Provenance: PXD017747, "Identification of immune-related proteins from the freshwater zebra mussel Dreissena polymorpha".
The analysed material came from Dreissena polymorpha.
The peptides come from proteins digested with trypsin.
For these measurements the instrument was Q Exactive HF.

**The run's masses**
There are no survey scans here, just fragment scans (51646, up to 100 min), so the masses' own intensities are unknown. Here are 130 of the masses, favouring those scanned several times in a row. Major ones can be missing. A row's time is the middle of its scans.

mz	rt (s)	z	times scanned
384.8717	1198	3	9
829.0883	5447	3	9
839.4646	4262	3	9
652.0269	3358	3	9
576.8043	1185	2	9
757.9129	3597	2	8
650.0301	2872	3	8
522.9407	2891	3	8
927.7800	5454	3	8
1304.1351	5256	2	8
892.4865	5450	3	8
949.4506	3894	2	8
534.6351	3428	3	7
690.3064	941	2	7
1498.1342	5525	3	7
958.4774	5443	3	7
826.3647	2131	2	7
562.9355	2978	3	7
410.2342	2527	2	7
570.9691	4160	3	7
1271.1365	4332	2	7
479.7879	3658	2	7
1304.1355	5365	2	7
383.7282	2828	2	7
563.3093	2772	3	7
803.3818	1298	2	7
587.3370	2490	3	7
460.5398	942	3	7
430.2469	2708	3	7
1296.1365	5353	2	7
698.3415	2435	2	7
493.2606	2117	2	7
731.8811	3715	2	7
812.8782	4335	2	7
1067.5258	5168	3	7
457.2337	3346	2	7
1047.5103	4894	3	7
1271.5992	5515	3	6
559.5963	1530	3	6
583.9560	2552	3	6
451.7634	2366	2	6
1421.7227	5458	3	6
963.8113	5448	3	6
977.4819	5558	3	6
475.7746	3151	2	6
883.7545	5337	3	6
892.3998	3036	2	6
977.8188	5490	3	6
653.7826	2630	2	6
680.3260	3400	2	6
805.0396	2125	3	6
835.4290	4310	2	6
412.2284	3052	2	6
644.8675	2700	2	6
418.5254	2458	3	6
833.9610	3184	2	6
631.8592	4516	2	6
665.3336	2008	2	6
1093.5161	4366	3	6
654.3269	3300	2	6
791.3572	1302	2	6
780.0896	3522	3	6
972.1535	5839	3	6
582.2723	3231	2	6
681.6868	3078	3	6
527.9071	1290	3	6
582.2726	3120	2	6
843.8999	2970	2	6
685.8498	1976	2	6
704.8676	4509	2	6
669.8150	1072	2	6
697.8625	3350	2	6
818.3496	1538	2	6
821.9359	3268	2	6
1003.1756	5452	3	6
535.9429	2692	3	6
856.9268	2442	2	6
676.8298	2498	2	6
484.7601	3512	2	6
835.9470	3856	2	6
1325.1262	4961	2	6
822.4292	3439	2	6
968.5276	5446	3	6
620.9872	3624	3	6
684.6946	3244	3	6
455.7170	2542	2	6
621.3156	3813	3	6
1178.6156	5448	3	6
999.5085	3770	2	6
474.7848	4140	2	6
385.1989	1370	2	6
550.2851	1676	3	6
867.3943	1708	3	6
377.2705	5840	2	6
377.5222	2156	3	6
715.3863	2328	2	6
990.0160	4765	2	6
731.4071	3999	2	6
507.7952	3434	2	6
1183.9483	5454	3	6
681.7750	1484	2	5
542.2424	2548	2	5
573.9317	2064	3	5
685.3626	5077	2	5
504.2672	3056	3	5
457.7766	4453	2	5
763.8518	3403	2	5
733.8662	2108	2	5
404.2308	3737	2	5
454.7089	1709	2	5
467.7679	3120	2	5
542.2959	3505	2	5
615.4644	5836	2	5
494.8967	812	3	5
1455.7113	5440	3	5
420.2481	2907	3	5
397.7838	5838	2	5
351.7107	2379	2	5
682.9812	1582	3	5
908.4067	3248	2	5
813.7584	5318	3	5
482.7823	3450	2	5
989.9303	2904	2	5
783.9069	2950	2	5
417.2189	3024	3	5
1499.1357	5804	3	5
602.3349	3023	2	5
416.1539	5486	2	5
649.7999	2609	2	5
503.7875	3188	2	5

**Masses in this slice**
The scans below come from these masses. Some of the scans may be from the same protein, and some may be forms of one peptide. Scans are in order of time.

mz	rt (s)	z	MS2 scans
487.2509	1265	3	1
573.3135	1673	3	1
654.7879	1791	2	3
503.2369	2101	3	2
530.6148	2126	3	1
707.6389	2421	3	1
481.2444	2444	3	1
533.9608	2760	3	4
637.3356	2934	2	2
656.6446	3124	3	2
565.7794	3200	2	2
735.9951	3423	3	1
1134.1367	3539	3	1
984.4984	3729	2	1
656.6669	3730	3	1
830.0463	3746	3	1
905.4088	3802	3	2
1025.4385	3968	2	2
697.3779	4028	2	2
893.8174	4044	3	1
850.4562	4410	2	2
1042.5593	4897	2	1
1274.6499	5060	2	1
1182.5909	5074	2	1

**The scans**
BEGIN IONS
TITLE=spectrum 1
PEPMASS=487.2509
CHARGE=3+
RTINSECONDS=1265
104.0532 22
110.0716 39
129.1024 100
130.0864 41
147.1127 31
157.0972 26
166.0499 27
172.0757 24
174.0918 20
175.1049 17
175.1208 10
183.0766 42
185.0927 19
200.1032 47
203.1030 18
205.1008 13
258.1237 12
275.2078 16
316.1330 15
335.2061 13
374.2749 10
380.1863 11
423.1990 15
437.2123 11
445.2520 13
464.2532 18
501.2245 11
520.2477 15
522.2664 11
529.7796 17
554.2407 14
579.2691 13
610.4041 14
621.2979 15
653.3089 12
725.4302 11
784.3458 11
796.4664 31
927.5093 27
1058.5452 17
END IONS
Interpreted peaks:
| m/z | ion |
|---|---|
| 147.1127 | y1 |
| 275.2078 | y2 |
| 374.2749 | y3 |
| 610.4041 | y5 |
| 725.4302 | y6 |
| 796.4664 | y7 |
| 927.5093 | y8 |
| 464.2532 | y8(2+) |
| 1058.5452 | y9 |
| 529.7796 | y9(2+) |
| 200.1032 | b2 |
| 129.1024 | y1-18 |
| 130.0864 | y1-17 |
| 183.0766 | b2-17 |
| 185.0927 | int(TT-18) |
| 203.1030 | int(TT) |
| 423.1990 | int(ADHV) |
| 104.0532 | imm(M) |
| 110.0716 | imm(H) |
Best hit: AQTTMMADHVVKK (0.99)
From: Uncharacterized protein (DPMN_036568, A0A9D4M9N4)

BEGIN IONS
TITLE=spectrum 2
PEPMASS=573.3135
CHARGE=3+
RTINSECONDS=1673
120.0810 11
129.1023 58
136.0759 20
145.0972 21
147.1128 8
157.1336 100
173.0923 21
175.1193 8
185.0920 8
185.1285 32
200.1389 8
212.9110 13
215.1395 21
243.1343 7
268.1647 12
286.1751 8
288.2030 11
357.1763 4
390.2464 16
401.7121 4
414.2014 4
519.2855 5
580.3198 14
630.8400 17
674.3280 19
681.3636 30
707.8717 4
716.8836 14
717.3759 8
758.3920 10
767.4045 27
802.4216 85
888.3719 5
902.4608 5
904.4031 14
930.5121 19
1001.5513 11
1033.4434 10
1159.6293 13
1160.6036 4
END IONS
Interpreted peaks:
| m/z | ion |
|---|---|
| 147.1128 | y1 |
| 390.2464 | y3 |
| 519.2855 | y4 |
| 802.4216 | y6 |
| 401.7121 | y6(2+) |
| 930.5121 | y7 |
| 1001.5513 | y8 |
| 1159.6293 | y10 |
| 580.3198 | y10(2+) |
| 630.8400 | y11(2+) |
| 681.3636 | y12(2+) |
| 716.8836 | y13(2+) |
| 767.4045 | y14(2+) |
| 185.1285 | b2 |
| 286.1751 | b3 |
| 717.3759 | b8 |
| 129.1023 | y1-18 |
| 707.8717 | y13-18(2+) |
| 758.3920 | y14-18(2+) |
| 268.1647 | b3-18 |
| 157.1336 | a2 |
| 145.0972 | int(TA-28) |
| 173.0923 | int(TA) |
| 200.1389 | int(AK) |
| 215.1395 | int(IT) |
Best hit: AITATTGTAKPWESRK (0.99)
From: Uncharacterized protein (DPMN_036568, A0A9D4M9N4)

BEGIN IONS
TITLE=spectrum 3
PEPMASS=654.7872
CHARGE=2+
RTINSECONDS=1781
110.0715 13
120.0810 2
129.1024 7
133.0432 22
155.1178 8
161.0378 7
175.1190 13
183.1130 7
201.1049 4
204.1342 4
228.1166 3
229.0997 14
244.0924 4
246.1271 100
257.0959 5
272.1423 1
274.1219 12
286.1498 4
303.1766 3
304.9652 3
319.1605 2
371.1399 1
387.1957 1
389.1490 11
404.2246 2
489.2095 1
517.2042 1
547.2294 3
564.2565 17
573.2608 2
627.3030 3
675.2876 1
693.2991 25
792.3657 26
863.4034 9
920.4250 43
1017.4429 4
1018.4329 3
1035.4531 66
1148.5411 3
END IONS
Interpreted peaks:
| m/z | ion |
|---|---|
| 175.1190 | y1 |
| 303.1766 | y2 |
| 404.2246 | y3 |
| 564.2565 | y4 |
| 693.2991 | y5 |
| 792.3657 | y6 |
| 863.4034 | y7 |
| 920.4250 | y8 |
| 1035.4531 | y9 |
| 1148.5411 | y10 |
| 274.1219 | b2 |
| 389.1490 | b3 |
| 517.2042 | b5 |
| 286.1498 | y2-17 |
| 387.1957 | y3-17 |
| 547.2294 | y4-17 |
| 675.2876 | y5-18 |
| 1017.4429 | y9-18 |
| 1018.4329 | y9-17 |
| 371.1399 | b3-18 |
| 133.0432 | a1 |
| 246.1271 | a2 |
| 489.2095 | a5 |
| 244.0924 | int(DGA) |
Best hit: C[+57.0215]LDGAVEC[+57.0215]TQR (0.99)
From: Sushi, von Willebrand factor type A, EGF and pentraxin domain-containing protein 1 (DPMN_153624, A0A9D4J685)

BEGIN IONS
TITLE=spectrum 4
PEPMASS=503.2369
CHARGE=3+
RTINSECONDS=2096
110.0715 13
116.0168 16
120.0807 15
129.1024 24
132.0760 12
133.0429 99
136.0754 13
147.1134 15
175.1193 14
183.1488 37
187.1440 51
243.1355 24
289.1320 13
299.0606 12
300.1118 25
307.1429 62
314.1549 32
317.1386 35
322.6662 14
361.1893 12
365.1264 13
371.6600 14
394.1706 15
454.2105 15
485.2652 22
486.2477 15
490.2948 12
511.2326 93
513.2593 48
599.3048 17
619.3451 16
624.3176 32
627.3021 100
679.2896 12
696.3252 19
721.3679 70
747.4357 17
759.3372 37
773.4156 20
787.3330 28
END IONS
Interpreted peaks:
| m/z | ion |
|---|---|
| 147.1134 | y1 |
| 307.1429 | y2 |
| 454.2105 | y3 |
| 511.2326 | y4 |
| 624.3176 | y5 |
| 721.3679 | y6 |
| 361.1893 | y6(2+) |
| 317.1386 | b2 |
| 513.2593 | b4 |
| 627.3021 | b5 |
| 314.1549 | b5(2+) |
| 787.3330 | b6 |
| 394.1706 | b6(2+) |
| 129.1024 | y1-18 |
| 289.1320 | y2-18 |
| 300.1118 | b2-17 |
| 133.0429 | a1 |
| 485.2652 | a4 |
| 599.3048 | a5 |
| 759.3372 | a6 |
| 365.1264 | int(GFC[+57.0215]) |
| 120.0807 | imm(F) |
Best hit: C[+57.0215]RPVNC[+57.0215]PIGFC[+57.0215]K (0.99)
From: Sushi, von Willebrand factor type A, EGF and pentraxin domain-containing protein 1 (DPMN_153624, A0A9D4J685)

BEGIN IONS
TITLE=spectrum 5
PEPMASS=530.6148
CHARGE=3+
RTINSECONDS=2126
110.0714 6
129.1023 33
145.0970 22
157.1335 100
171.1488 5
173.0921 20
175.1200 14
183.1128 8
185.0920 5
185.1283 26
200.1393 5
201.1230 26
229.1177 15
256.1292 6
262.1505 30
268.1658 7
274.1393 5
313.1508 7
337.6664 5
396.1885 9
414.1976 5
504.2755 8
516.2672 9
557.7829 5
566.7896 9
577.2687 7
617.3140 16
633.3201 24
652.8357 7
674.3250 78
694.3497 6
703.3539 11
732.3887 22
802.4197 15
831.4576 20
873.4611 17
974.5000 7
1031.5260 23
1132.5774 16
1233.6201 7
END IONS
Compared with scan 2, the neutral mass is about 128.10 Da lighter. Recurring here: scan 2's b2. Moved by the same mass, divided by the ion's charge: that scan's y3 to 262.1505 (y2 here), y6 to 674.3250 (y5 here), y6(2+) to 337.6664 (y5(2+) here), y7 to 802.4197 (y6 here), y8 to 873.4611 (y7 here).
Interpreted peaks:
| m/z | ion |
|---|---|
| 175.1200 | y1 |
| 262.1505 | y2 |
| 577.2687 | y4 |
| 674.3250 | y5 |
| 337.6664 | y5(2+) |
| 802.4197 | y6 |
| 873.4611 | y7 |
| 974.5000 | y8 |
| 1031.5260 | y9 |
| 516.2672 | y9(2+) |
| 1132.5774 | y10 |
| 566.7896 | y10(2+) |
| 1233.6201 | y11 |
| 617.3140 | y11(2+) |
| 652.8357 | y12(2+) |
| 703.3539 | y13(2+) |
| 185.1283 | b2 |
| 557.7829 | y10-18(2+) |
| 694.3497 | y13-18(2+) |
| 268.1658 | b3-18 |
| 157.1335 | a2 |
| 145.0970 | int(TA-28) |
| 173.0921 | int(TA) |
| 200.1393 | int(AK) |
| 256.1292 | int(TAT-18) |
| 274.1393 | int(TAT) |
Best hit: AITATTGTAKPWESR (0.99)
From: Uncharacterized protein (DPMN_036568, A0A9D4M9N4)

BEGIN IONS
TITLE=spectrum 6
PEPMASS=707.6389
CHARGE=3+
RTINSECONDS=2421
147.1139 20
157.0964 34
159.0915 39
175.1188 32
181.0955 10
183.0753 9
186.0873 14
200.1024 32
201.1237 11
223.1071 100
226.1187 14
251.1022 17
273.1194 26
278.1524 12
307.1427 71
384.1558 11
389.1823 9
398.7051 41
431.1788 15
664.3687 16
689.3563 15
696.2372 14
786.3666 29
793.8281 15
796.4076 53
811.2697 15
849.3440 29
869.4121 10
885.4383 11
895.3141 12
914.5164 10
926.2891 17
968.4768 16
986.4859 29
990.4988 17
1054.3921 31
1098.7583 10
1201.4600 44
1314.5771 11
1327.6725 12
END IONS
Interpreted peaks:
| m/z | ion |
|---|---|
| 147.1139 | y1 |
| 307.1427 | y2 |
| 696.2372 | y5 |
| 811.2697 | y6 |
| 926.2891 | y7 |
| 1054.3921 | y8 |
| 1201.4600 | y9 |
| 793.8281 | y13(2+) |
| 157.0964 | b2 |
| 849.3440 | y14-17(2+) |
| 226.1187 | b3-18 |
| 389.1823 | b4-18 |
| 273.1194 | int(QSG) |
Best hit: GVSYQSGQIFKDDC[+57.0215]NDC[+57.0215]K (0.99)
From: Sushi, von Willebrand factor type A, EGF and pentraxin domain-containing protein 1 (DPMN_153624, A0A9D4J685)

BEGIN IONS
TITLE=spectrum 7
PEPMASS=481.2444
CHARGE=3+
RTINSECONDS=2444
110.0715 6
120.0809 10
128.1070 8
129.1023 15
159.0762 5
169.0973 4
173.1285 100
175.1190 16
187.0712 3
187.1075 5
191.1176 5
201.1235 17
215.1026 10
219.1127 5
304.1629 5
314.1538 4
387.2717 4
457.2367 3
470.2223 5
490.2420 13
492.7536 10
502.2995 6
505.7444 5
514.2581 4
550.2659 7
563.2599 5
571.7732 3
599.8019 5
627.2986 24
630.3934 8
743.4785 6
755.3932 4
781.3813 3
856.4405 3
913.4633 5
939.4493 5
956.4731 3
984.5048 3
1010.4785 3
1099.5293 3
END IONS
Interpreted peaks: no ion series assigned
Best hit: unassigned

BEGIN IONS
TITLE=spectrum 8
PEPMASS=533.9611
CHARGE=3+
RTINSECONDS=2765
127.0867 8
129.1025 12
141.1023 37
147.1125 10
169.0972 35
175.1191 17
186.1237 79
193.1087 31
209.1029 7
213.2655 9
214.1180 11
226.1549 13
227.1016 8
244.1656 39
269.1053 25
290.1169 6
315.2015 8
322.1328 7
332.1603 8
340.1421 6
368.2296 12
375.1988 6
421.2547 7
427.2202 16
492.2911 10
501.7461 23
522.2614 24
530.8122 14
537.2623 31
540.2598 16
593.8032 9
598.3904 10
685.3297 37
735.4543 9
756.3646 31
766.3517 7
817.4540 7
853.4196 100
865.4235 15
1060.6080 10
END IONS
Interpreted peaks:
| m/z | ion |
|---|---|
| 147.1125 | y1 |
| 244.1656 | y2 |
| 315.2015 | y3 |
| 598.3904 | y6 |
| 735.4543 | y7 |
| 368.2296 | y7(2+) |
| 1060.6080 | y10 |
| 530.8122 | y10(2+) |
| 269.1053 | b2 |
| 340.1421 | b3 |
| 540.2598 | b5 |
| 766.3517 | b7 |
| 865.4235 | b8 |
| 501.7461 | b9(2+) |
| 537.2623 | b10(2+) |
| 593.8032 | b11(2+) |
| 129.1025 | y1-18 |
| 226.1549 | y2-18 |
| 322.1328 | b3-18 |
| 290.1169 | int(MAS) |
| 421.2547 | int(VHAI) |
| 427.2202 | int(SLPE) |
Best hit: HMASLPEVHAIVAPK (0.99)
From: Uncharacterized protein (DPMN_036568, A0A9D4M9N4)

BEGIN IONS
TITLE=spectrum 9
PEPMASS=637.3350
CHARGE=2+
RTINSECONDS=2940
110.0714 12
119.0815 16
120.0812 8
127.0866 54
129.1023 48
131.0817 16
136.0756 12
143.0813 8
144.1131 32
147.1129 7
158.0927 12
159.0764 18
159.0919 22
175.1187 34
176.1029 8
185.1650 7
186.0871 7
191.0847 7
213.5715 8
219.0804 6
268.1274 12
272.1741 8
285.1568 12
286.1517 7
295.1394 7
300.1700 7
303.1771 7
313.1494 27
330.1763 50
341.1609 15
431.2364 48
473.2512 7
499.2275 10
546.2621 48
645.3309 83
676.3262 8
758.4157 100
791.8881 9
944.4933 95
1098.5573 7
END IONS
Interpreted peaks:
| m/z | ion |
|---|---|
| 175.1187 | y1 |
| 303.1771 | y2 |
| 431.2364 | y3 |
| 546.2621 | y4 |
| 645.3309 | y5 |
| 758.4157 | y6 |
| 944.4933 | y7 |
| 159.0764 | b2 |
| 330.1763 | b3 |
| 158.0927 | y1-17 |
| 286.1517 | y2-17 |
| 313.1494 | b3-17 |
| 499.2275 | b4-17 |
| 131.0817 | a2 |
| 272.1741 | int(WL-28) |
| 300.1700 | int(WL) |
| 159.0919 | imm(W) |
Best hit: SAK[+43.0058]WLVDQQR (0.90)
From: Uncharacterized protein (DPMN_036568, A0A9D4M9N4)

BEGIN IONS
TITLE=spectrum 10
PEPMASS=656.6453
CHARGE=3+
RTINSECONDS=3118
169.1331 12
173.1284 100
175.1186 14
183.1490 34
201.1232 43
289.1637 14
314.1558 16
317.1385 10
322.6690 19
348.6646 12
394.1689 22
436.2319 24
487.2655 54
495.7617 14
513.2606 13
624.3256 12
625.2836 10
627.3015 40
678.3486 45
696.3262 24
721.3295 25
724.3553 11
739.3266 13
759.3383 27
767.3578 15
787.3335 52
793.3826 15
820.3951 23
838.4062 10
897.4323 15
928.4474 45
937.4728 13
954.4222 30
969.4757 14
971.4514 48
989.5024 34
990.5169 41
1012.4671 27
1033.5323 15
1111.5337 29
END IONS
Relative to scan 4, the neutral mass is about 460.23 Da heavier. The peaks in common include scan 4's b2, b4, b5, b5(2+), b6 and b6(2+). Moved by the same mass: scan 4's y2 to 767.3578 (y6 here), y4 to 971.4514 (y8 here).
Interpreted peaks:
| m/z | ion |
|---|---|
| 175.1186 | y1 |
| 289.1637 | y3 |
| 436.2319 | y4 |
| 767.3578 | y6 |
| 971.4514 | y8 |
| 317.1385 | b2 |
| 513.2606 | b4 |
| 627.3015 | b5 |
| 314.1558 | b5(2+) |
| 787.3335 | b6 |
| 394.1689 | b6(2+) |
| 954.4222 | y8-17 |
| 759.3383 | a6 |
Best hit: C[+57.0215]RPVNC[+57.0215]PIGFC[+57.0215]K[+43.0058]FGGR (0.85)
From: Sushi, von Willebrand factor type A, EGF and pentraxin domain-containing protein 1 (DPMN_153624, A0A9D4J685)

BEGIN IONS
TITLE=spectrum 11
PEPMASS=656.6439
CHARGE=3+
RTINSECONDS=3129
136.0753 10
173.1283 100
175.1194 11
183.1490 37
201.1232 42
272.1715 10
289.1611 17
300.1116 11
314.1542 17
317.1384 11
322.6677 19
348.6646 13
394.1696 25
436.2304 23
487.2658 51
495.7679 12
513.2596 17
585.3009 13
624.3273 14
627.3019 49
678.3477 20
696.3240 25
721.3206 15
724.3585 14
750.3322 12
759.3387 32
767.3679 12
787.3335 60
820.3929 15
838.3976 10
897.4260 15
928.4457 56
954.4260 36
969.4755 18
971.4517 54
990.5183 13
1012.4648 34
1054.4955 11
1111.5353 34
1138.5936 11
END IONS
Same precursor as scan 10 and at about the same time. The peaks in common include scan 10's b5(2+), b6, b6(2+), y1, y3, y4, y6 and y8.
Interpreted peaks:
| m/z | ion |
|---|---|
| 175.1194 | y1 |
| 289.1611 | y3 |
| 436.2304 | y4 |
| 767.3679 | y6 |
| 971.4517 | y8 |
| 317.1384 | b2 |
| 513.2596 | b4 |
| 627.3019 | b5 |
| 314.1542 | b5(2+) |
| 787.3335 | b6 |
| 394.1696 | b6(2+) |
| 1054.4955 | b9 |
| 750.3322 | y6-17 |
| 954.4260 | y8-17 |
| 300.1116 | b2-17 |
| 759.3387 | a6 |
Best hit: C[+57.0215]RPVNC[+57.0215]PIGFC[+57.0215]K[+43.0058]FGGR (0.90)
From: Sushi, von Willebrand factor type A, EGF and pentraxin domain-containing protein 1 (DPMN_153624, A0A9D4J685)

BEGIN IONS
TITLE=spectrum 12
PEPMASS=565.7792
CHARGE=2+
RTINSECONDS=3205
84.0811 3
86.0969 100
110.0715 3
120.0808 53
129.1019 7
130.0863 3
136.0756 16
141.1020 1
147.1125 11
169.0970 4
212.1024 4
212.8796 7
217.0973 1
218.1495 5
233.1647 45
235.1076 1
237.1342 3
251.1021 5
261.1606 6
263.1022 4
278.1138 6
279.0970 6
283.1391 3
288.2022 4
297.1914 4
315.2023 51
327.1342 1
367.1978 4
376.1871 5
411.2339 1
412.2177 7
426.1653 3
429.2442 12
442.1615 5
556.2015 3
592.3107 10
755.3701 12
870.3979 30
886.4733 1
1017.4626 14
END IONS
Interpreted peaks:
| m/z | ion |
|---|---|
| 147.1125 | y1 |
| 218.1495 | y2 |
| 315.2023 | y3 |
| 429.2442 | y4 |
| 592.3107 | y5 |
| 755.3701 | y6 |
| 870.3979 | y7 |
| 1017.4626 | y8 |
| 261.1606 | b2 |
| 376.1871 | b3 |
| 129.1019 | y1-18 |
| 130.0863 | y1-17 |
| 297.1914 | y3-18 |
| 411.2339 | y4-18 |
| 412.2177 | y4-17 |
| 233.1647 | a2 |
| 141.1020 | int(PA-28) |
| 169.0970 | int(PA) |
| 212.1024 | int(NP) |
| 235.1076 | int(FD-28) |
| 251.1021 | int(DY-28) |
| 263.1022 | int(FD) |
| 278.1138 | int(YN) |
| 279.0970 | int(DY) |
| 283.1391 | int(NPA) |
| 327.1342 | int(YY) |
| 426.1653 | int(FDY) |
| 442.1615 | int(DYY) |
| 556.2015 | int(DYYN) |
| 84.0811 | imm(K-17) |
| 86.0969 | imm(L/I) |
| 120.0808 | imm(F) |
| 136.0756 | imm(Y) |
Best hit: IFDYYNPAK (0.99)
From: Uncharacterized protein (DPMN_036568, A0A9D4M9N4)

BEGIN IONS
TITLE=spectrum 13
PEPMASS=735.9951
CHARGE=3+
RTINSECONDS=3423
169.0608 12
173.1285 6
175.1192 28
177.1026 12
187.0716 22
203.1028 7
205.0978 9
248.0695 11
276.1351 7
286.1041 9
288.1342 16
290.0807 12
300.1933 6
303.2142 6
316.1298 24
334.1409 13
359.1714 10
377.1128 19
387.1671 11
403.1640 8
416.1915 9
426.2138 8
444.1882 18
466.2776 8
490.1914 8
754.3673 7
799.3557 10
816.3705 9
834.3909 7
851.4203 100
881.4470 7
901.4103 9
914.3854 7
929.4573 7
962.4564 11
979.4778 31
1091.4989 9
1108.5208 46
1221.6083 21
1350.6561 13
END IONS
Interpreted peaks:
| m/z | ion |
|---|---|
| 466.2776 | y4 |
| 754.3673 | y6 |
| 851.4203 | y7 |
| 426.2138 | y7(2+) |
| 979.4778 | y8 |
| 1108.5208 | y9 |
| 1221.6083 | y10 |
| 1350.6561 | y11 |
| 799.3557 | y13(2+) |
| 901.4103 | y15(2+) |
| 187.0716 | b2 |
| 334.1409 | b3 |
| 834.3909 | y7-17 |
| 962.4564 | y8-17 |
| 1091.4989 | y9-17 |
| 169.0608 | b2-18 |
| 316.1298 | b3-18 |
| 387.1671 | b4-18 |
| 444.1882 | b5-18 |
| 177.1026 | int(GF-28) |
| 205.0978 | int(GF) |
| 276.1351 | int(GFA) |
Best hit: EGFAGFSC[+57.0215]EIEQPC[+57.0215]QYKGV (0.99)
From: Sushi, von Willebrand factor type A, EGF and pentraxin domain-containing protein 1 (DPMN_153624, A0A9D4J685)

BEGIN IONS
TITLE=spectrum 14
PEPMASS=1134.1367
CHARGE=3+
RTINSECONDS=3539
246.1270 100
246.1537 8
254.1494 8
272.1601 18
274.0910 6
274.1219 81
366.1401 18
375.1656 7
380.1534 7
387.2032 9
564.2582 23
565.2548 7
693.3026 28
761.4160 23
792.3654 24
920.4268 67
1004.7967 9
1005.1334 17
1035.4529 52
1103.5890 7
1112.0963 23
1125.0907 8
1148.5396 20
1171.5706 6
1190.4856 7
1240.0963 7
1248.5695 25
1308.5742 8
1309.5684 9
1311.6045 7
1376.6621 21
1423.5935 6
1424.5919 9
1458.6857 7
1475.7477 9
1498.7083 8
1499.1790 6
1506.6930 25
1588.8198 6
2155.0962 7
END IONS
Interpreted peaks:
| m/z | ion |
|---|---|
| 564.2582 | y4 |
| 693.3026 | y5 |
| 792.3654 | y6 |
| 920.4268 | y8 |
| 1035.4529 | y9 |
| 1148.5396 | y10 |
| 1308.5742 | y11 |
| 272.1601 | b3 |
| 1311.6045 | b12 |
| 387.2032 | y3-17 |
| 274.1219 | y4-17(2+) |
| 254.1494 | b3-18 |
| 1309.5684 | y11+i |
Best hit: GLTFQSGETFKDDC[+57.0215]NDC[+57.0215]NC[+57.0215]LDGAVEC[+57.0215]TQR via the M+3 peak (0.70) / GLTFQSGETFKDDC[+57.0215]NDC[+57.0215]N[+0.9840]C[+57.0215]LDGAVEC[+57.0215]TQR via the M+2 peak (0.15)
Either deamidation, or the instrument picked a heavier isotope.
From: Sushi, von Willebrand factor type A, EGF and pentraxin domain-containing protein 1 (DPMN_153624, A0A9D4J685)

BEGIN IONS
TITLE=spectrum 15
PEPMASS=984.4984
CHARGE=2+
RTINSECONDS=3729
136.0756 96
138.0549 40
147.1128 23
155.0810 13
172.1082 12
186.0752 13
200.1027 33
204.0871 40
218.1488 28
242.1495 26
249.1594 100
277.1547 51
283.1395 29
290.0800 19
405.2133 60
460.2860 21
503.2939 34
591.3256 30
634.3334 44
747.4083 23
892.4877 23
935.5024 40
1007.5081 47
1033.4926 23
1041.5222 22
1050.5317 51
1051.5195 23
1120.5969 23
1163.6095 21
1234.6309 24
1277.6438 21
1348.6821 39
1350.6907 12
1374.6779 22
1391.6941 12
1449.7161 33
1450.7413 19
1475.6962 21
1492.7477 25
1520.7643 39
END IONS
Interpreted peaks:
| m/z | ion |
|---|---|
| 147.1128 | y1 |
| 218.1488 | y2 |
| 503.2939 | y4 |
| 634.3334 | y5 |
| 935.5024 | y8 |
| 1050.5317 | y9 |
| 1163.6095 | y10 |
| 1277.6438 | y11 |
| 1391.6941 | y12 |
| 1492.7477 | y13 |
| 277.1547 | b2 |
| 405.2133 | b3 |
| 1033.4926 | b9 |
| 1374.6779 | y12-17 |
| 249.1594 | a2 |
| 172.1082 | int(QA-28) |
| 200.1027 | int(QA) |
| 242.1495 | int(LQ) |
| 136.0756 | imm(Y) |
Best hit: YLQATNNLDSTIMNK[+43.0058]AK (0.90)
From: Uncharacterized protein (DPMN_036568, A0A9D4M9N4)

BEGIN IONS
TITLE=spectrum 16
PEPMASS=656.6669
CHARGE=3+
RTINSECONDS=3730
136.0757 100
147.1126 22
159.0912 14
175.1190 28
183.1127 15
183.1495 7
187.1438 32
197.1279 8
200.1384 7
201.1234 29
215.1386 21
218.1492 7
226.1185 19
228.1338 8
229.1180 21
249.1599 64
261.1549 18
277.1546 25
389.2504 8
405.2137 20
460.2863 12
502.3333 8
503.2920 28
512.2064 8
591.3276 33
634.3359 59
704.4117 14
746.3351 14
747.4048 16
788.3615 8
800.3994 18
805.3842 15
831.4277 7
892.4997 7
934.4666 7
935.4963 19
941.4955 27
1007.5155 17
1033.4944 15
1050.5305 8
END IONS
Same neutral mass as scan 15, at another charge and at about the same time. The peaks in common include scan 15's b3, b9, y1, y2, y4, y5, y8 and y9.
Interpreted peaks:
| m/z | ion |
|---|---|
| 147.1126 | y1 |
| 218.1492 | y2 |
| 389.2504 | y3 |
| 503.2920 | y4 |
| 634.3359 | y5 |
| 935.4963 | y8 |
| 1050.5305 | y9 |
| 277.1546 | b2 |
| 405.2137 | b3 |
| 805.3842 | b7 |
| 1033.4944 | b9 |
| 200.1384 | y2-18 |
| 201.1234 | y2-17 |
| 788.3615 | b7-17 |
| 249.1599 | a2 |
| 187.1438 | int(TI-28) |
| 197.1279 | int(TI-18) |
| 215.1386 | int(TI) |
| 228.1338 | int(NL) |
| 229.1180 | int(LD) |
| 136.0757 | imm(Y) |
Best hit: YLQATNNLDSTIMNK[+43.0058]AK (0.90)
From: Uncharacterized protein (DPMN_036568, A0A9D4M9N4)

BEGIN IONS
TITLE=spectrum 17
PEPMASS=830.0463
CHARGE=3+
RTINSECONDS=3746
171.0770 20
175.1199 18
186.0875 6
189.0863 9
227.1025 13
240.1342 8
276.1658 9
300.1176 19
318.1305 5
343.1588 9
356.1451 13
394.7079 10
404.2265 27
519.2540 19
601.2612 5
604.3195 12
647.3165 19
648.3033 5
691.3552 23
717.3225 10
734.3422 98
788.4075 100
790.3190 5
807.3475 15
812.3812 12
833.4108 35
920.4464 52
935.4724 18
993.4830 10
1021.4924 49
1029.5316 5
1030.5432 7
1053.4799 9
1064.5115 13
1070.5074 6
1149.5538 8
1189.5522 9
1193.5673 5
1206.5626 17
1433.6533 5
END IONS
Interpreted peaks:
| m/z | ion |
|---|---|
| 175.1199 | y1 |
| 276.1658 | y2 |
| 404.2265 | y3 |
| 519.2540 | y4 |
| 647.3165 | y5 |
| 734.3422 | y6 |
| 833.4108 | y7 |
| 920.4464 | y8 |
| 1021.4924 | y9 |
| 1149.5538 | y10 |
| 1206.5626 | y11 |
| 189.0863 | b2 |
| 318.1305 | b3 |
| 807.3475 | b7 |
| 717.3225 | y6-17 |
| 1189.5522 | y11-17 |
| 1433.6533 | y14-18 |
| 171.0770 | b2-18 |
| 300.1176 | b3-18 |
| 790.3190 | b7-17 |
| 186.0875 | int(GQ) |
Best hit: STEFDNLMVSGTGQTSVSQDQTR (0.99)
From: Uncharacterized protein (DPMN_036568, A0A9D4M9N4)

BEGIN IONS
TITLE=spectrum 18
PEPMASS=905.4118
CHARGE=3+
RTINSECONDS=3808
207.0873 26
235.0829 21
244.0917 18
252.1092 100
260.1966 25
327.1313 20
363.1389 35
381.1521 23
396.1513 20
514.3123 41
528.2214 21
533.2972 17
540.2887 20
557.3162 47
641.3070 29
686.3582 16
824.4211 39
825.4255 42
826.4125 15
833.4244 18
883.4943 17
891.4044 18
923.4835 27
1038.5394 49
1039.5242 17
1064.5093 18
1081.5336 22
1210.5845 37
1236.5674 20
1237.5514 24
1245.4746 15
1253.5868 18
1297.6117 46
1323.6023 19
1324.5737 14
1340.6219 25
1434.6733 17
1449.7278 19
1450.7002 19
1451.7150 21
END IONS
Interpreted peaks:
| m/z | ion |
|---|---|
| 557.3162 | y4 |
| 686.3582 | y5 |
| 833.4244 | y6 |
| 1081.5336 | y8 |
| 1253.5868 | y10 |
| 1340.6219 | y11 |
| 252.1092 | b2 |
| 381.1521 | b3 |
| 528.2214 | b4 |
| 641.3070 | b5 |
| 540.2887 | y4-17 |
| 1064.5093 | y8-17 |
| 1236.5674 | y10-17 |
| 1323.6023 | y11-17 |
| 235.0829 | b2-17 |
| 363.1389 | b3-18 |
| 244.0917 | int(NE) |
Best hit: HNEFLTFTC[+57.0215]SHSGDTFFEPNK[+43.0058]R (0.85)
From: Sushi, von Willebrand factor type A, EGF and pentraxin domain-containing protein 1 (DPMN_153624, A0A9D4J685)

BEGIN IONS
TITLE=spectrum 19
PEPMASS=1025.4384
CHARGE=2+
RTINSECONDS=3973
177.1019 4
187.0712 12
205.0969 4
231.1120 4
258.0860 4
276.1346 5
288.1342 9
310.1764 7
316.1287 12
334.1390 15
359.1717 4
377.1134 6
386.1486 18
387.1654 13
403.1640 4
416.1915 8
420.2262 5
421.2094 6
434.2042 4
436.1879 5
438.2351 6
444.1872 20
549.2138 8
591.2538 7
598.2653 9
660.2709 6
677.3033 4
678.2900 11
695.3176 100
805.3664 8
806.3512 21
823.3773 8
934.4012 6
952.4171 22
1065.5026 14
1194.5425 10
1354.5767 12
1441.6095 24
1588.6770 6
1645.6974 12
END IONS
Against scan 13, this peptide measures about 156.10 Da lighter. The peaks in common include scan 13's b2 and b3. Shifted by that mass: that scan's y4 to 310.1764 (y2 here), y6 to 598.2653 (y4 here), y7 to 695.3176 (y5 here), y8 to 823.3773 (y6 here), y9 to 952.4171 (y7 here).
Interpreted peaks:
| m/z | ion |
|---|---|
| 310.1764 | y2 |
| 438.2351 | y3 |
| 598.2653 | y4 |
| 695.3176 | y5 |
| 823.3773 | y6 |
| 952.4171 | y7 |
| 1065.5026 | y8 |
| 1194.5425 | y9 |
| 1354.5767 | y10 |
| 1441.6095 | y11 |
| 1588.6770 | y12 |
| 1645.6974 | y13 |
| 187.0712 | b2 |
| 334.1390 | b3 |
| 420.2262 | y3-18 |
| 421.2094 | y3-17 |
| 806.3512 | y6-17 |
| 934.4012 | y7-18 |
| 316.1287 | b3-18 |
| 387.1654 | b4-18 |
| 444.1872 | b5-18 |
| 591.2538 | b6-18 |
| 678.2900 | b7-18 |
| 177.1019 | int(GF-28) |
| 205.0969 | int(GF) |
| 276.1346 | int(GFA) |
| 377.1134 | int(SC[+57.0215]E) |
| 386.1486 | int(QPC[+57.0215]) |
| 403.1640 | int(C[+57.0215]EI) |
| 549.2138 | int(PC[+57.0215]QY) |
Best hit: EGFAGFSC[+57.0215]EIEQPC[+57.0215]QYK (0.99)
From: Sushi, von Willebrand factor type A, EGF and pentraxin domain-containing protein 1 (DPMN_153624, A0A9D4J685)

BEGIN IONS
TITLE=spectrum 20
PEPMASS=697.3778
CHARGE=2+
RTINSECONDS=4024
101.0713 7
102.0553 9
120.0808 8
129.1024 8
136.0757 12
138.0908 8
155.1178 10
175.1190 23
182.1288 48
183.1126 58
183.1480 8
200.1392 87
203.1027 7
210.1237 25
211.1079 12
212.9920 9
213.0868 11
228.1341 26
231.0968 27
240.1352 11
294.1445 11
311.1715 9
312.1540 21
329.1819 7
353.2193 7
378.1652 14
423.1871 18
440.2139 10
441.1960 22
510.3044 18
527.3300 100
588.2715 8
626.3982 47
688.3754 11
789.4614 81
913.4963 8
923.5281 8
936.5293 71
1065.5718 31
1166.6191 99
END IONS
Interpreted peaks:
| m/z | ion |
|---|---|
| 175.1190 | y1 |
| 527.3300 | y5 |
| 626.3982 | y6 |
| 789.4614 | y7 |
| 936.5293 | y8 |
| 1065.5718 | y9 |
| 1166.6191 | y10 |
| 228.1341 | b2 |
| 329.1819 | b3 |
| 510.3044 | y5-17 |
| 210.1237 | b2-18 |
| 211.1079 | b2-17 |
| 311.1715 | b3-18 |
| 312.1540 | b3-17 |
| 440.2139 | b4-18 |
| 441.1960 | b4-17 |
| 588.2715 | b5-17 |
| 101.0713 | a1 |
| 200.1392 | a2 |
| 688.3754 | precursor-18(2+) |
| 203.1027 | int(TE-28) |
| 213.0868 | int(TE-18) |
| 231.0968 | int(TE) |
| 240.1352 | int(PAA) |
| 353.2193 | int(PAAI) |
| 378.1652 | int(TEF) |
| 102.0553 | imm(E) |
| 120.0808 | imm(F) |
| 136.0757 | imm(Y) |
Best hit: QVTEFYVPAAIR (0.99)
From: Uncharacterized protein (DPMN_036568, A0A9D4M9N4)

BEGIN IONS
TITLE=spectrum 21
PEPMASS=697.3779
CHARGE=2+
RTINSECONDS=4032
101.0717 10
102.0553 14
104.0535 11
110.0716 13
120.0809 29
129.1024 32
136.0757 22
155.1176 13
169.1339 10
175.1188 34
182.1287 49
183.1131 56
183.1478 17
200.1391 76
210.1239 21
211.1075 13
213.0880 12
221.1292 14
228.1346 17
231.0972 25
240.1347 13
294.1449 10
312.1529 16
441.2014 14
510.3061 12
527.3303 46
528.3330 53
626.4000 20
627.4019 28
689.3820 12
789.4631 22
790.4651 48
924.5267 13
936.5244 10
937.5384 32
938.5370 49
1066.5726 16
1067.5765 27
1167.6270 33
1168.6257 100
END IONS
The same precursor as scan 20 and at about the same time. The peaks in common include that scan's b2, y1, y5, y6, y7 and y8.
Interpreted peaks:
| m/z | ion |
|---|---|
| 175.1188 | y1 |
| 527.3303 | y5 |
| 626.4000 | y6 |
| 789.4631 | y7 |
| 936.5244 | y8 |
| 228.1346 | b2 |
| 510.3061 | y5-17 |
| 210.1239 | b2-18 |
| 211.1075 | b2-17 |
| 312.1529 | b3-17 |
| 441.2014 | b4-17 |
| 101.0717 | a1 |
| 200.1391 | a2 |
| 240.1347 | int(PAA) |
| 102.0553 | imm(E) |
| 120.0809 | imm(F) |
| 136.0757 | imm(Y) |
Best hit: QVTEFYVPAAIR (0.99)
From: Uncharacterized protein (DPMN_036568, A0A9D4M9N4)

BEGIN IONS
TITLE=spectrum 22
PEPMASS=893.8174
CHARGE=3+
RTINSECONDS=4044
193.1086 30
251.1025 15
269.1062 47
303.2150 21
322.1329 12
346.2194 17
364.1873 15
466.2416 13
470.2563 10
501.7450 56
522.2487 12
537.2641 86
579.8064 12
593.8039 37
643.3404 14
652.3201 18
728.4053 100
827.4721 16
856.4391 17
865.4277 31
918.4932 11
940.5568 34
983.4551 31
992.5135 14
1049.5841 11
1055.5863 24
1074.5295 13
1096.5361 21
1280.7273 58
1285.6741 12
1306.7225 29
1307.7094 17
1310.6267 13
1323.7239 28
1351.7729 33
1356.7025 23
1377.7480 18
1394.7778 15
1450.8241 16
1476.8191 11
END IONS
Interpreted peaks:
| m/z | ion |
|---|---|
| 728.4053 | y6 |
| 827.4721 | y7 |
| 940.5568 | y8 |
| 1055.5863 | y9 |
| 1394.7778 | y12 |
| 269.1062 | b2 |
| 865.4277 | b8 |
| 501.7450 | b9(2+) |
| 537.2641 | b10(2+) |
| 593.8039 | b11(2+) |
| 1285.6741 | b12 |
| 643.3404 | b12(2+) |
| 1356.7025 | b13 |
| 1306.7225 | y11-17 |
| 1377.7480 | y12-17 |
| 1476.8191 | y13-17 |
| 322.1329 | b3-18 |
| 522.2487 | b5-18 |
Best hit: HMASLPEVHAIVAPK[+43.0058]DLVPVQQTR (0.35)
From: Uncharacterized protein (DPMN_036568, A0A9D4M9N4), if the peptide is right

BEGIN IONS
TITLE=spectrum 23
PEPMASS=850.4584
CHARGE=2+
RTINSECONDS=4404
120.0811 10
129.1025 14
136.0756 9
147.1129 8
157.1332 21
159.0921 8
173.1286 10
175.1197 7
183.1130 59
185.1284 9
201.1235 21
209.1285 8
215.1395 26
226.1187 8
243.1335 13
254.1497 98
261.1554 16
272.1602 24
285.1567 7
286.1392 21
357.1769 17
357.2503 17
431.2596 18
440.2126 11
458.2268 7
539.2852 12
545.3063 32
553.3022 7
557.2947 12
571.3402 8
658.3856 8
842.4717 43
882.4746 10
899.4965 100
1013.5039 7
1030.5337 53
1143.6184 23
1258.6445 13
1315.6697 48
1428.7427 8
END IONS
Interpreted peaks:
| m/z | ion |
|---|---|
| 147.1129 | y1 |
| 261.1554 | y2 |
| 431.2596 | y4 |
| 545.3063 | y5 |
| 658.3856 | y6 |
| 842.4717 | y8 |
| 899.4965 | y9 |
| 1030.5337 | y10 |
| 1143.6184 | y11 |
| 1258.6445 | y12 |
| 1315.6697 | y13 |
| 1428.7427 | y14 |
| 201.1235 | b2 |
| 272.1602 | b3 |
| 557.2947 | b6 |
| 129.1025 | y1-18 |
| 882.4746 | y9-17 |
| 1013.5039 | y10-17 |
| 183.1130 | b2-18 |
| 254.1497 | b3-18 |
| 539.2852 | b6-18 |
| 173.1286 | a2 |
| 157.1332 | int(AI-28) |
| 185.1284 | int(AI) |
| 285.1567 | int(ING) |
| 286.1392 | int(IGD) |
| 357.1769 | int(AIGD) |
Best hit: VTAIGDLMGPSINGLNK (0.99)
From: Uncharacterized protein (DPMN_036568, A0A9D4M9N4)

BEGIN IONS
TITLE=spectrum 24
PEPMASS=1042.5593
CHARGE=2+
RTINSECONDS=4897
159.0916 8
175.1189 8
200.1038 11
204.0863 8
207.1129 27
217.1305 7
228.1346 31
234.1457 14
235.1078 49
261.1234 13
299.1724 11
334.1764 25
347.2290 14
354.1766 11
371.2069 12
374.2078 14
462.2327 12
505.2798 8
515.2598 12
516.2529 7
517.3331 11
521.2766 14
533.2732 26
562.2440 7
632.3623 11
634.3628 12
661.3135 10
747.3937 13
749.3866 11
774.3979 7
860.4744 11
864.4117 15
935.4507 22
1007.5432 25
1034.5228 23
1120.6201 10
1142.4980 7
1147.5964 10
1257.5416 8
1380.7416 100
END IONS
Interpreted peaks:
| m/z | ion |
|---|---|
| 234.1457 | y2 |
| 347.2290 | y3 |
| 517.3331 | y5 |
| 632.3623 | y6 |
| 747.3937 | y7 |
| 860.4744 | y8 |
| 1007.5432 | y9 |
| 1120.6201 | y10 |
| 1380.7416 | y12 |
| 235.1078 | b2 |
| 334.1764 | b3 |
| 462.2327 | b4 |
| 533.2732 | b5 |
| 515.2598 | b5-18 |
| 207.1129 | a2 |
| 505.2798 | a5 |
| 200.1038 | int(QA) |
| 228.1346 | int(VQ) |
| 261.1234 | int(PY) |
| 299.1724 | int(VQA) |
| 371.2069 | int(QAK[+43.0058]) |
| 374.2078 | int(PYI) |
| 521.2766 | int(PYIF) |
| 634.3628 | int(PYIFI) |
| 749.3866 | int(PYIFID) |
Best hit: SFVQAK[+43.0058]PYIFIDDAVISK (0.90)
From: Uncharacterized protein (DPMN_036568, A0A9D4M9N4)

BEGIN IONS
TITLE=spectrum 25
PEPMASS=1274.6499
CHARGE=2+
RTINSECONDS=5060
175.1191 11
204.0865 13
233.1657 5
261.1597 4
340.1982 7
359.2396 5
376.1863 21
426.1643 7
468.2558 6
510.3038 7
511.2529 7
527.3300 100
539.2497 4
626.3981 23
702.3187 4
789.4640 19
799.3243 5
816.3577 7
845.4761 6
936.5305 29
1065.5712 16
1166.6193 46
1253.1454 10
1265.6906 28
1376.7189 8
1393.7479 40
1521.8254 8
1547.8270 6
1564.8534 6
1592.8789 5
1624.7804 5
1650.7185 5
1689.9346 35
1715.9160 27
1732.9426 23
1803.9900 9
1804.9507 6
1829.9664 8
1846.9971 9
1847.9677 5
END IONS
Compared with scan 21, this peptide measures about 1154.54 Da heavier. Recurring here: that scan's y1, y5, y6, y7 and y8.
Interpreted peaks:
| m/z | ion |
|---|---|
| 175.1191 | y1 |
| 359.2396 | y3 |
| 527.3300 | y5 |
| 626.3981 | y6 |
| 789.4640 | y7 |
| 936.5305 | y8 |
| 1065.5712 | y9 |
| 1166.6193 | y10 |
| 1265.6906 | y11 |
| 1393.7479 | y12 |
| 1564.8534 | y13 |
| 1732.9426 | y15 |
| 1846.9971 | y16 |
| 261.1597 | b2 |
| 376.1863 | b3 |
| 539.2497 | b4 |
| 702.3187 | b5 |
| 816.3577 | b6 |
| 510.3038 | y5-17 |
| 1376.7189 | y12-17 |
| 1547.8270 | y13-17 |
| 1715.9160 | y15-17 |
| 1829.9664 | y16-17 |
| 799.3243 | b6-17 |
| 233.1657 | a2 |
| 511.2529 | a4 |
| 340.1982 | int(PAK[+43.0058]) |
| 426.1643 | int(FDY) |
| 468.2558 | int(PAK[+43.0058]Q) |
Best hit: IFDYYNPAK[+43.0058]QVTEFYVPAAIR (0.90)
From: Uncharacterized protein (DPMN_036568, A0A9D4M9N4)

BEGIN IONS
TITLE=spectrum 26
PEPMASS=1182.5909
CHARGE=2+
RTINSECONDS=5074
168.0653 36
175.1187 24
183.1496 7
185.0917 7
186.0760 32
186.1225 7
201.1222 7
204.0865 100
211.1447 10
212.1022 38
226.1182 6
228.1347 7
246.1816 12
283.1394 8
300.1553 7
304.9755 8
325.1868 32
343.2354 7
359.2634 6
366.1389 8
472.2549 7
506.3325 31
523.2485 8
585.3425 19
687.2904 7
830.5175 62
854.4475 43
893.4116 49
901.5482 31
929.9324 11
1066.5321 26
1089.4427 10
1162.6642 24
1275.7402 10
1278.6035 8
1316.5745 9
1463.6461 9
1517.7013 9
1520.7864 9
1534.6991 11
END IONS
Interpreted peaks:
| m/z | ion |
|---|---|
| 246.1816 | y2 |
| 359.2634 | y3 |
| 506.3325 | y4 |
| 830.5175 | y7 |
| 901.5482 | y8 |
| 1162.6642 | y10 |
| 1275.7402 | y11 |
| 211.1447 | b2 |
| 1089.4427 | b10 |
| 1316.5745 | b12 |
| 1463.6461 | b13 |
| 183.1496 | a2 |
| 283.1394 | int(APN) |
| 325.1868 | int(PNI) |
| 472.2549 | int(PNIF) |
| 585.3425 | int(PNIFI) |
Best hit: LPTGC[+57.0215]GEQN[+0.9840]MLNFAPNIFIVK (0.60) / LPTGC[+57.0215]GEQ[+0.9840]NMLNFAPNIFIVK (0.25)
Positional isomers that this scan does not fully resolve.
From: Uncharacterized protein (DPMN_036568, A0A9D4M9N4)

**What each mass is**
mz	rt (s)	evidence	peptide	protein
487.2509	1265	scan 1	AQTTMMADHVVKK	Uncharacterized protein (A0A9D4M9N4)
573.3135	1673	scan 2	AITATTGTAKPWESRK	Uncharacterized protein (A0A9D4M9N4)
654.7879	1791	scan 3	C[+57.0215]LDGAVEC[+57.0215]TQR	Sushi, von Willebrand factor type A, EGF and pentraxin domain-containing protein 1 (A0A9D4J685)
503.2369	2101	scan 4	C[+57.0215]RPVNC[+57.0215]PIGFC[+57.0215]K	Sushi, von Willebrand factor type A, EGF and pentraxin domain-containing protein 1 (A0A9D4J685)
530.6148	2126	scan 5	AITATTGTAKPWESR	Uncharacterized protein (A0A9D4M9N4)
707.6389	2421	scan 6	GVSYQSGQIFKDDC[+57.0215]NDC[+57.0215]K	Sushi, von Willebrand factor type A, EGF and pentraxin domain-containing protein 1 (A0A9D4J685)
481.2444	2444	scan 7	unlabelled	-
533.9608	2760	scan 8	HMASLPEVHAIVAPK	Uncharacterized protein (A0A9D4M9N4)
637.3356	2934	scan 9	SAK[+43.0058]WLVDQQR	Uncharacterized protein (A0A9D4M9N4)
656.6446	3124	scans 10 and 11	C[+57.0215]RPVNC[+57.0215]PIGFC[+57.0215]K[+43.0058]FGGR	Sushi, von Willebrand factor type A, EGF and pentraxin domain-containing protein 1 (A0A9D4J685)
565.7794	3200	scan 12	IFDYYNPAK	Uncharacterized protein (A0A9D4M9N4)
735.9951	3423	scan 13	EGFAGFSC[+57.0215]EIEQPC[+57.0215]QYKGV	Sushi, von Willebrand factor type A, EGF and pentraxin domain-containing protein 1 (A0A9D4J685)
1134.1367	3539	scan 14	GLTFQSGETFKDDC[+57.0215]NDC[+57.0215]NC[+57.0215]LDGAVEC[+57.0215]TQR via the M+3 peak (uncertain)	Sushi, von Willebrand factor type A, EGF and pentraxin domain-containing protein 1 (A0A9D4J685)
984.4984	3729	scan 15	YLQATNNLDSTIMNK[+43.0058]AK	Uncharacterized protein (A0A9D4M9N4)
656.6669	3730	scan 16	YLQATNNLDSTIMNK[+43.0058]AK	Uncharacterized protein (A0A9D4M9N4)
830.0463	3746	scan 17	STEFDNLMVSGTGQTSVSQDQTR	Uncharacterized protein (A0A9D4M9N4)
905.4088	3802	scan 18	HNEFLTFTC[+57.0215]SHSGDTFFEPNK[+43.0058]R	Sushi, von Willebrand factor type A, EGF and pentraxin domain-containing protein 1 (A0A9D4J685)
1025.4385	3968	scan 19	EGFAGFSC[+57.0215]EIEQPC[+57.0215]QYK	Sushi, von Willebrand factor type A, EGF and pentraxin domain-containing protein 1 (A0A9D4J685)
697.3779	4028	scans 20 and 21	QVTEFYVPAAIR	Uncharacterized protein (A0A9D4M9N4)
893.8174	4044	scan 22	HMASLPEVHAIVAPK[+43.0058]DLVPVQQTR (only a guess)	Uncharacterized protein (A0A9D4M9N4), if the peptide is right
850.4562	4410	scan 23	VTAIGDLMGPSINGLNK	Uncharacterized protein (A0A9D4M9N4)
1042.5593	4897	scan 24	SFVQAK[+43.0058]PYIFIDDAVISK	Uncharacterized protein (A0A9D4M9N4)
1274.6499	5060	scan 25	IFDYYNPAK[+43.0058]QVTEFYVPAAIR	Uncharacterized protein (A0A9D4M9N4)
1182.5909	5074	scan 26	LPTGC[+57.0215]GEQN[+0.9840]MLNFAPNIFIVK (site uncertain)	Uncharacterized protein (A0A9D4M9N4)

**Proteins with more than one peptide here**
- Scans 1, 2, 5, 8, 9, 12, 15, 16, 17, 20, 21, 23, 24, 25 and 26: 13 peptides of Uncharacterized protein (DPMN_036568, A0A9D4M9N4). These scans cover residues 37-51, 160-182, 212-224, 271-287, 291-328, 369-396, 506-521 and 752-772 of its 789 residues. Scan 22 may belong here too.
- Scans 3, 4, 6, 10, 11, 13, 14, 18 and 19: 8 peptides of Sushi, von Willebrand factor type A, EGF and pentraxin domain-containing protein 1 (DPMN_153624, A0A9D4J685). These scans cover residues 1020-1041, 1072-1087, 1131-1165 and 1187-1215 of its 1313 residues.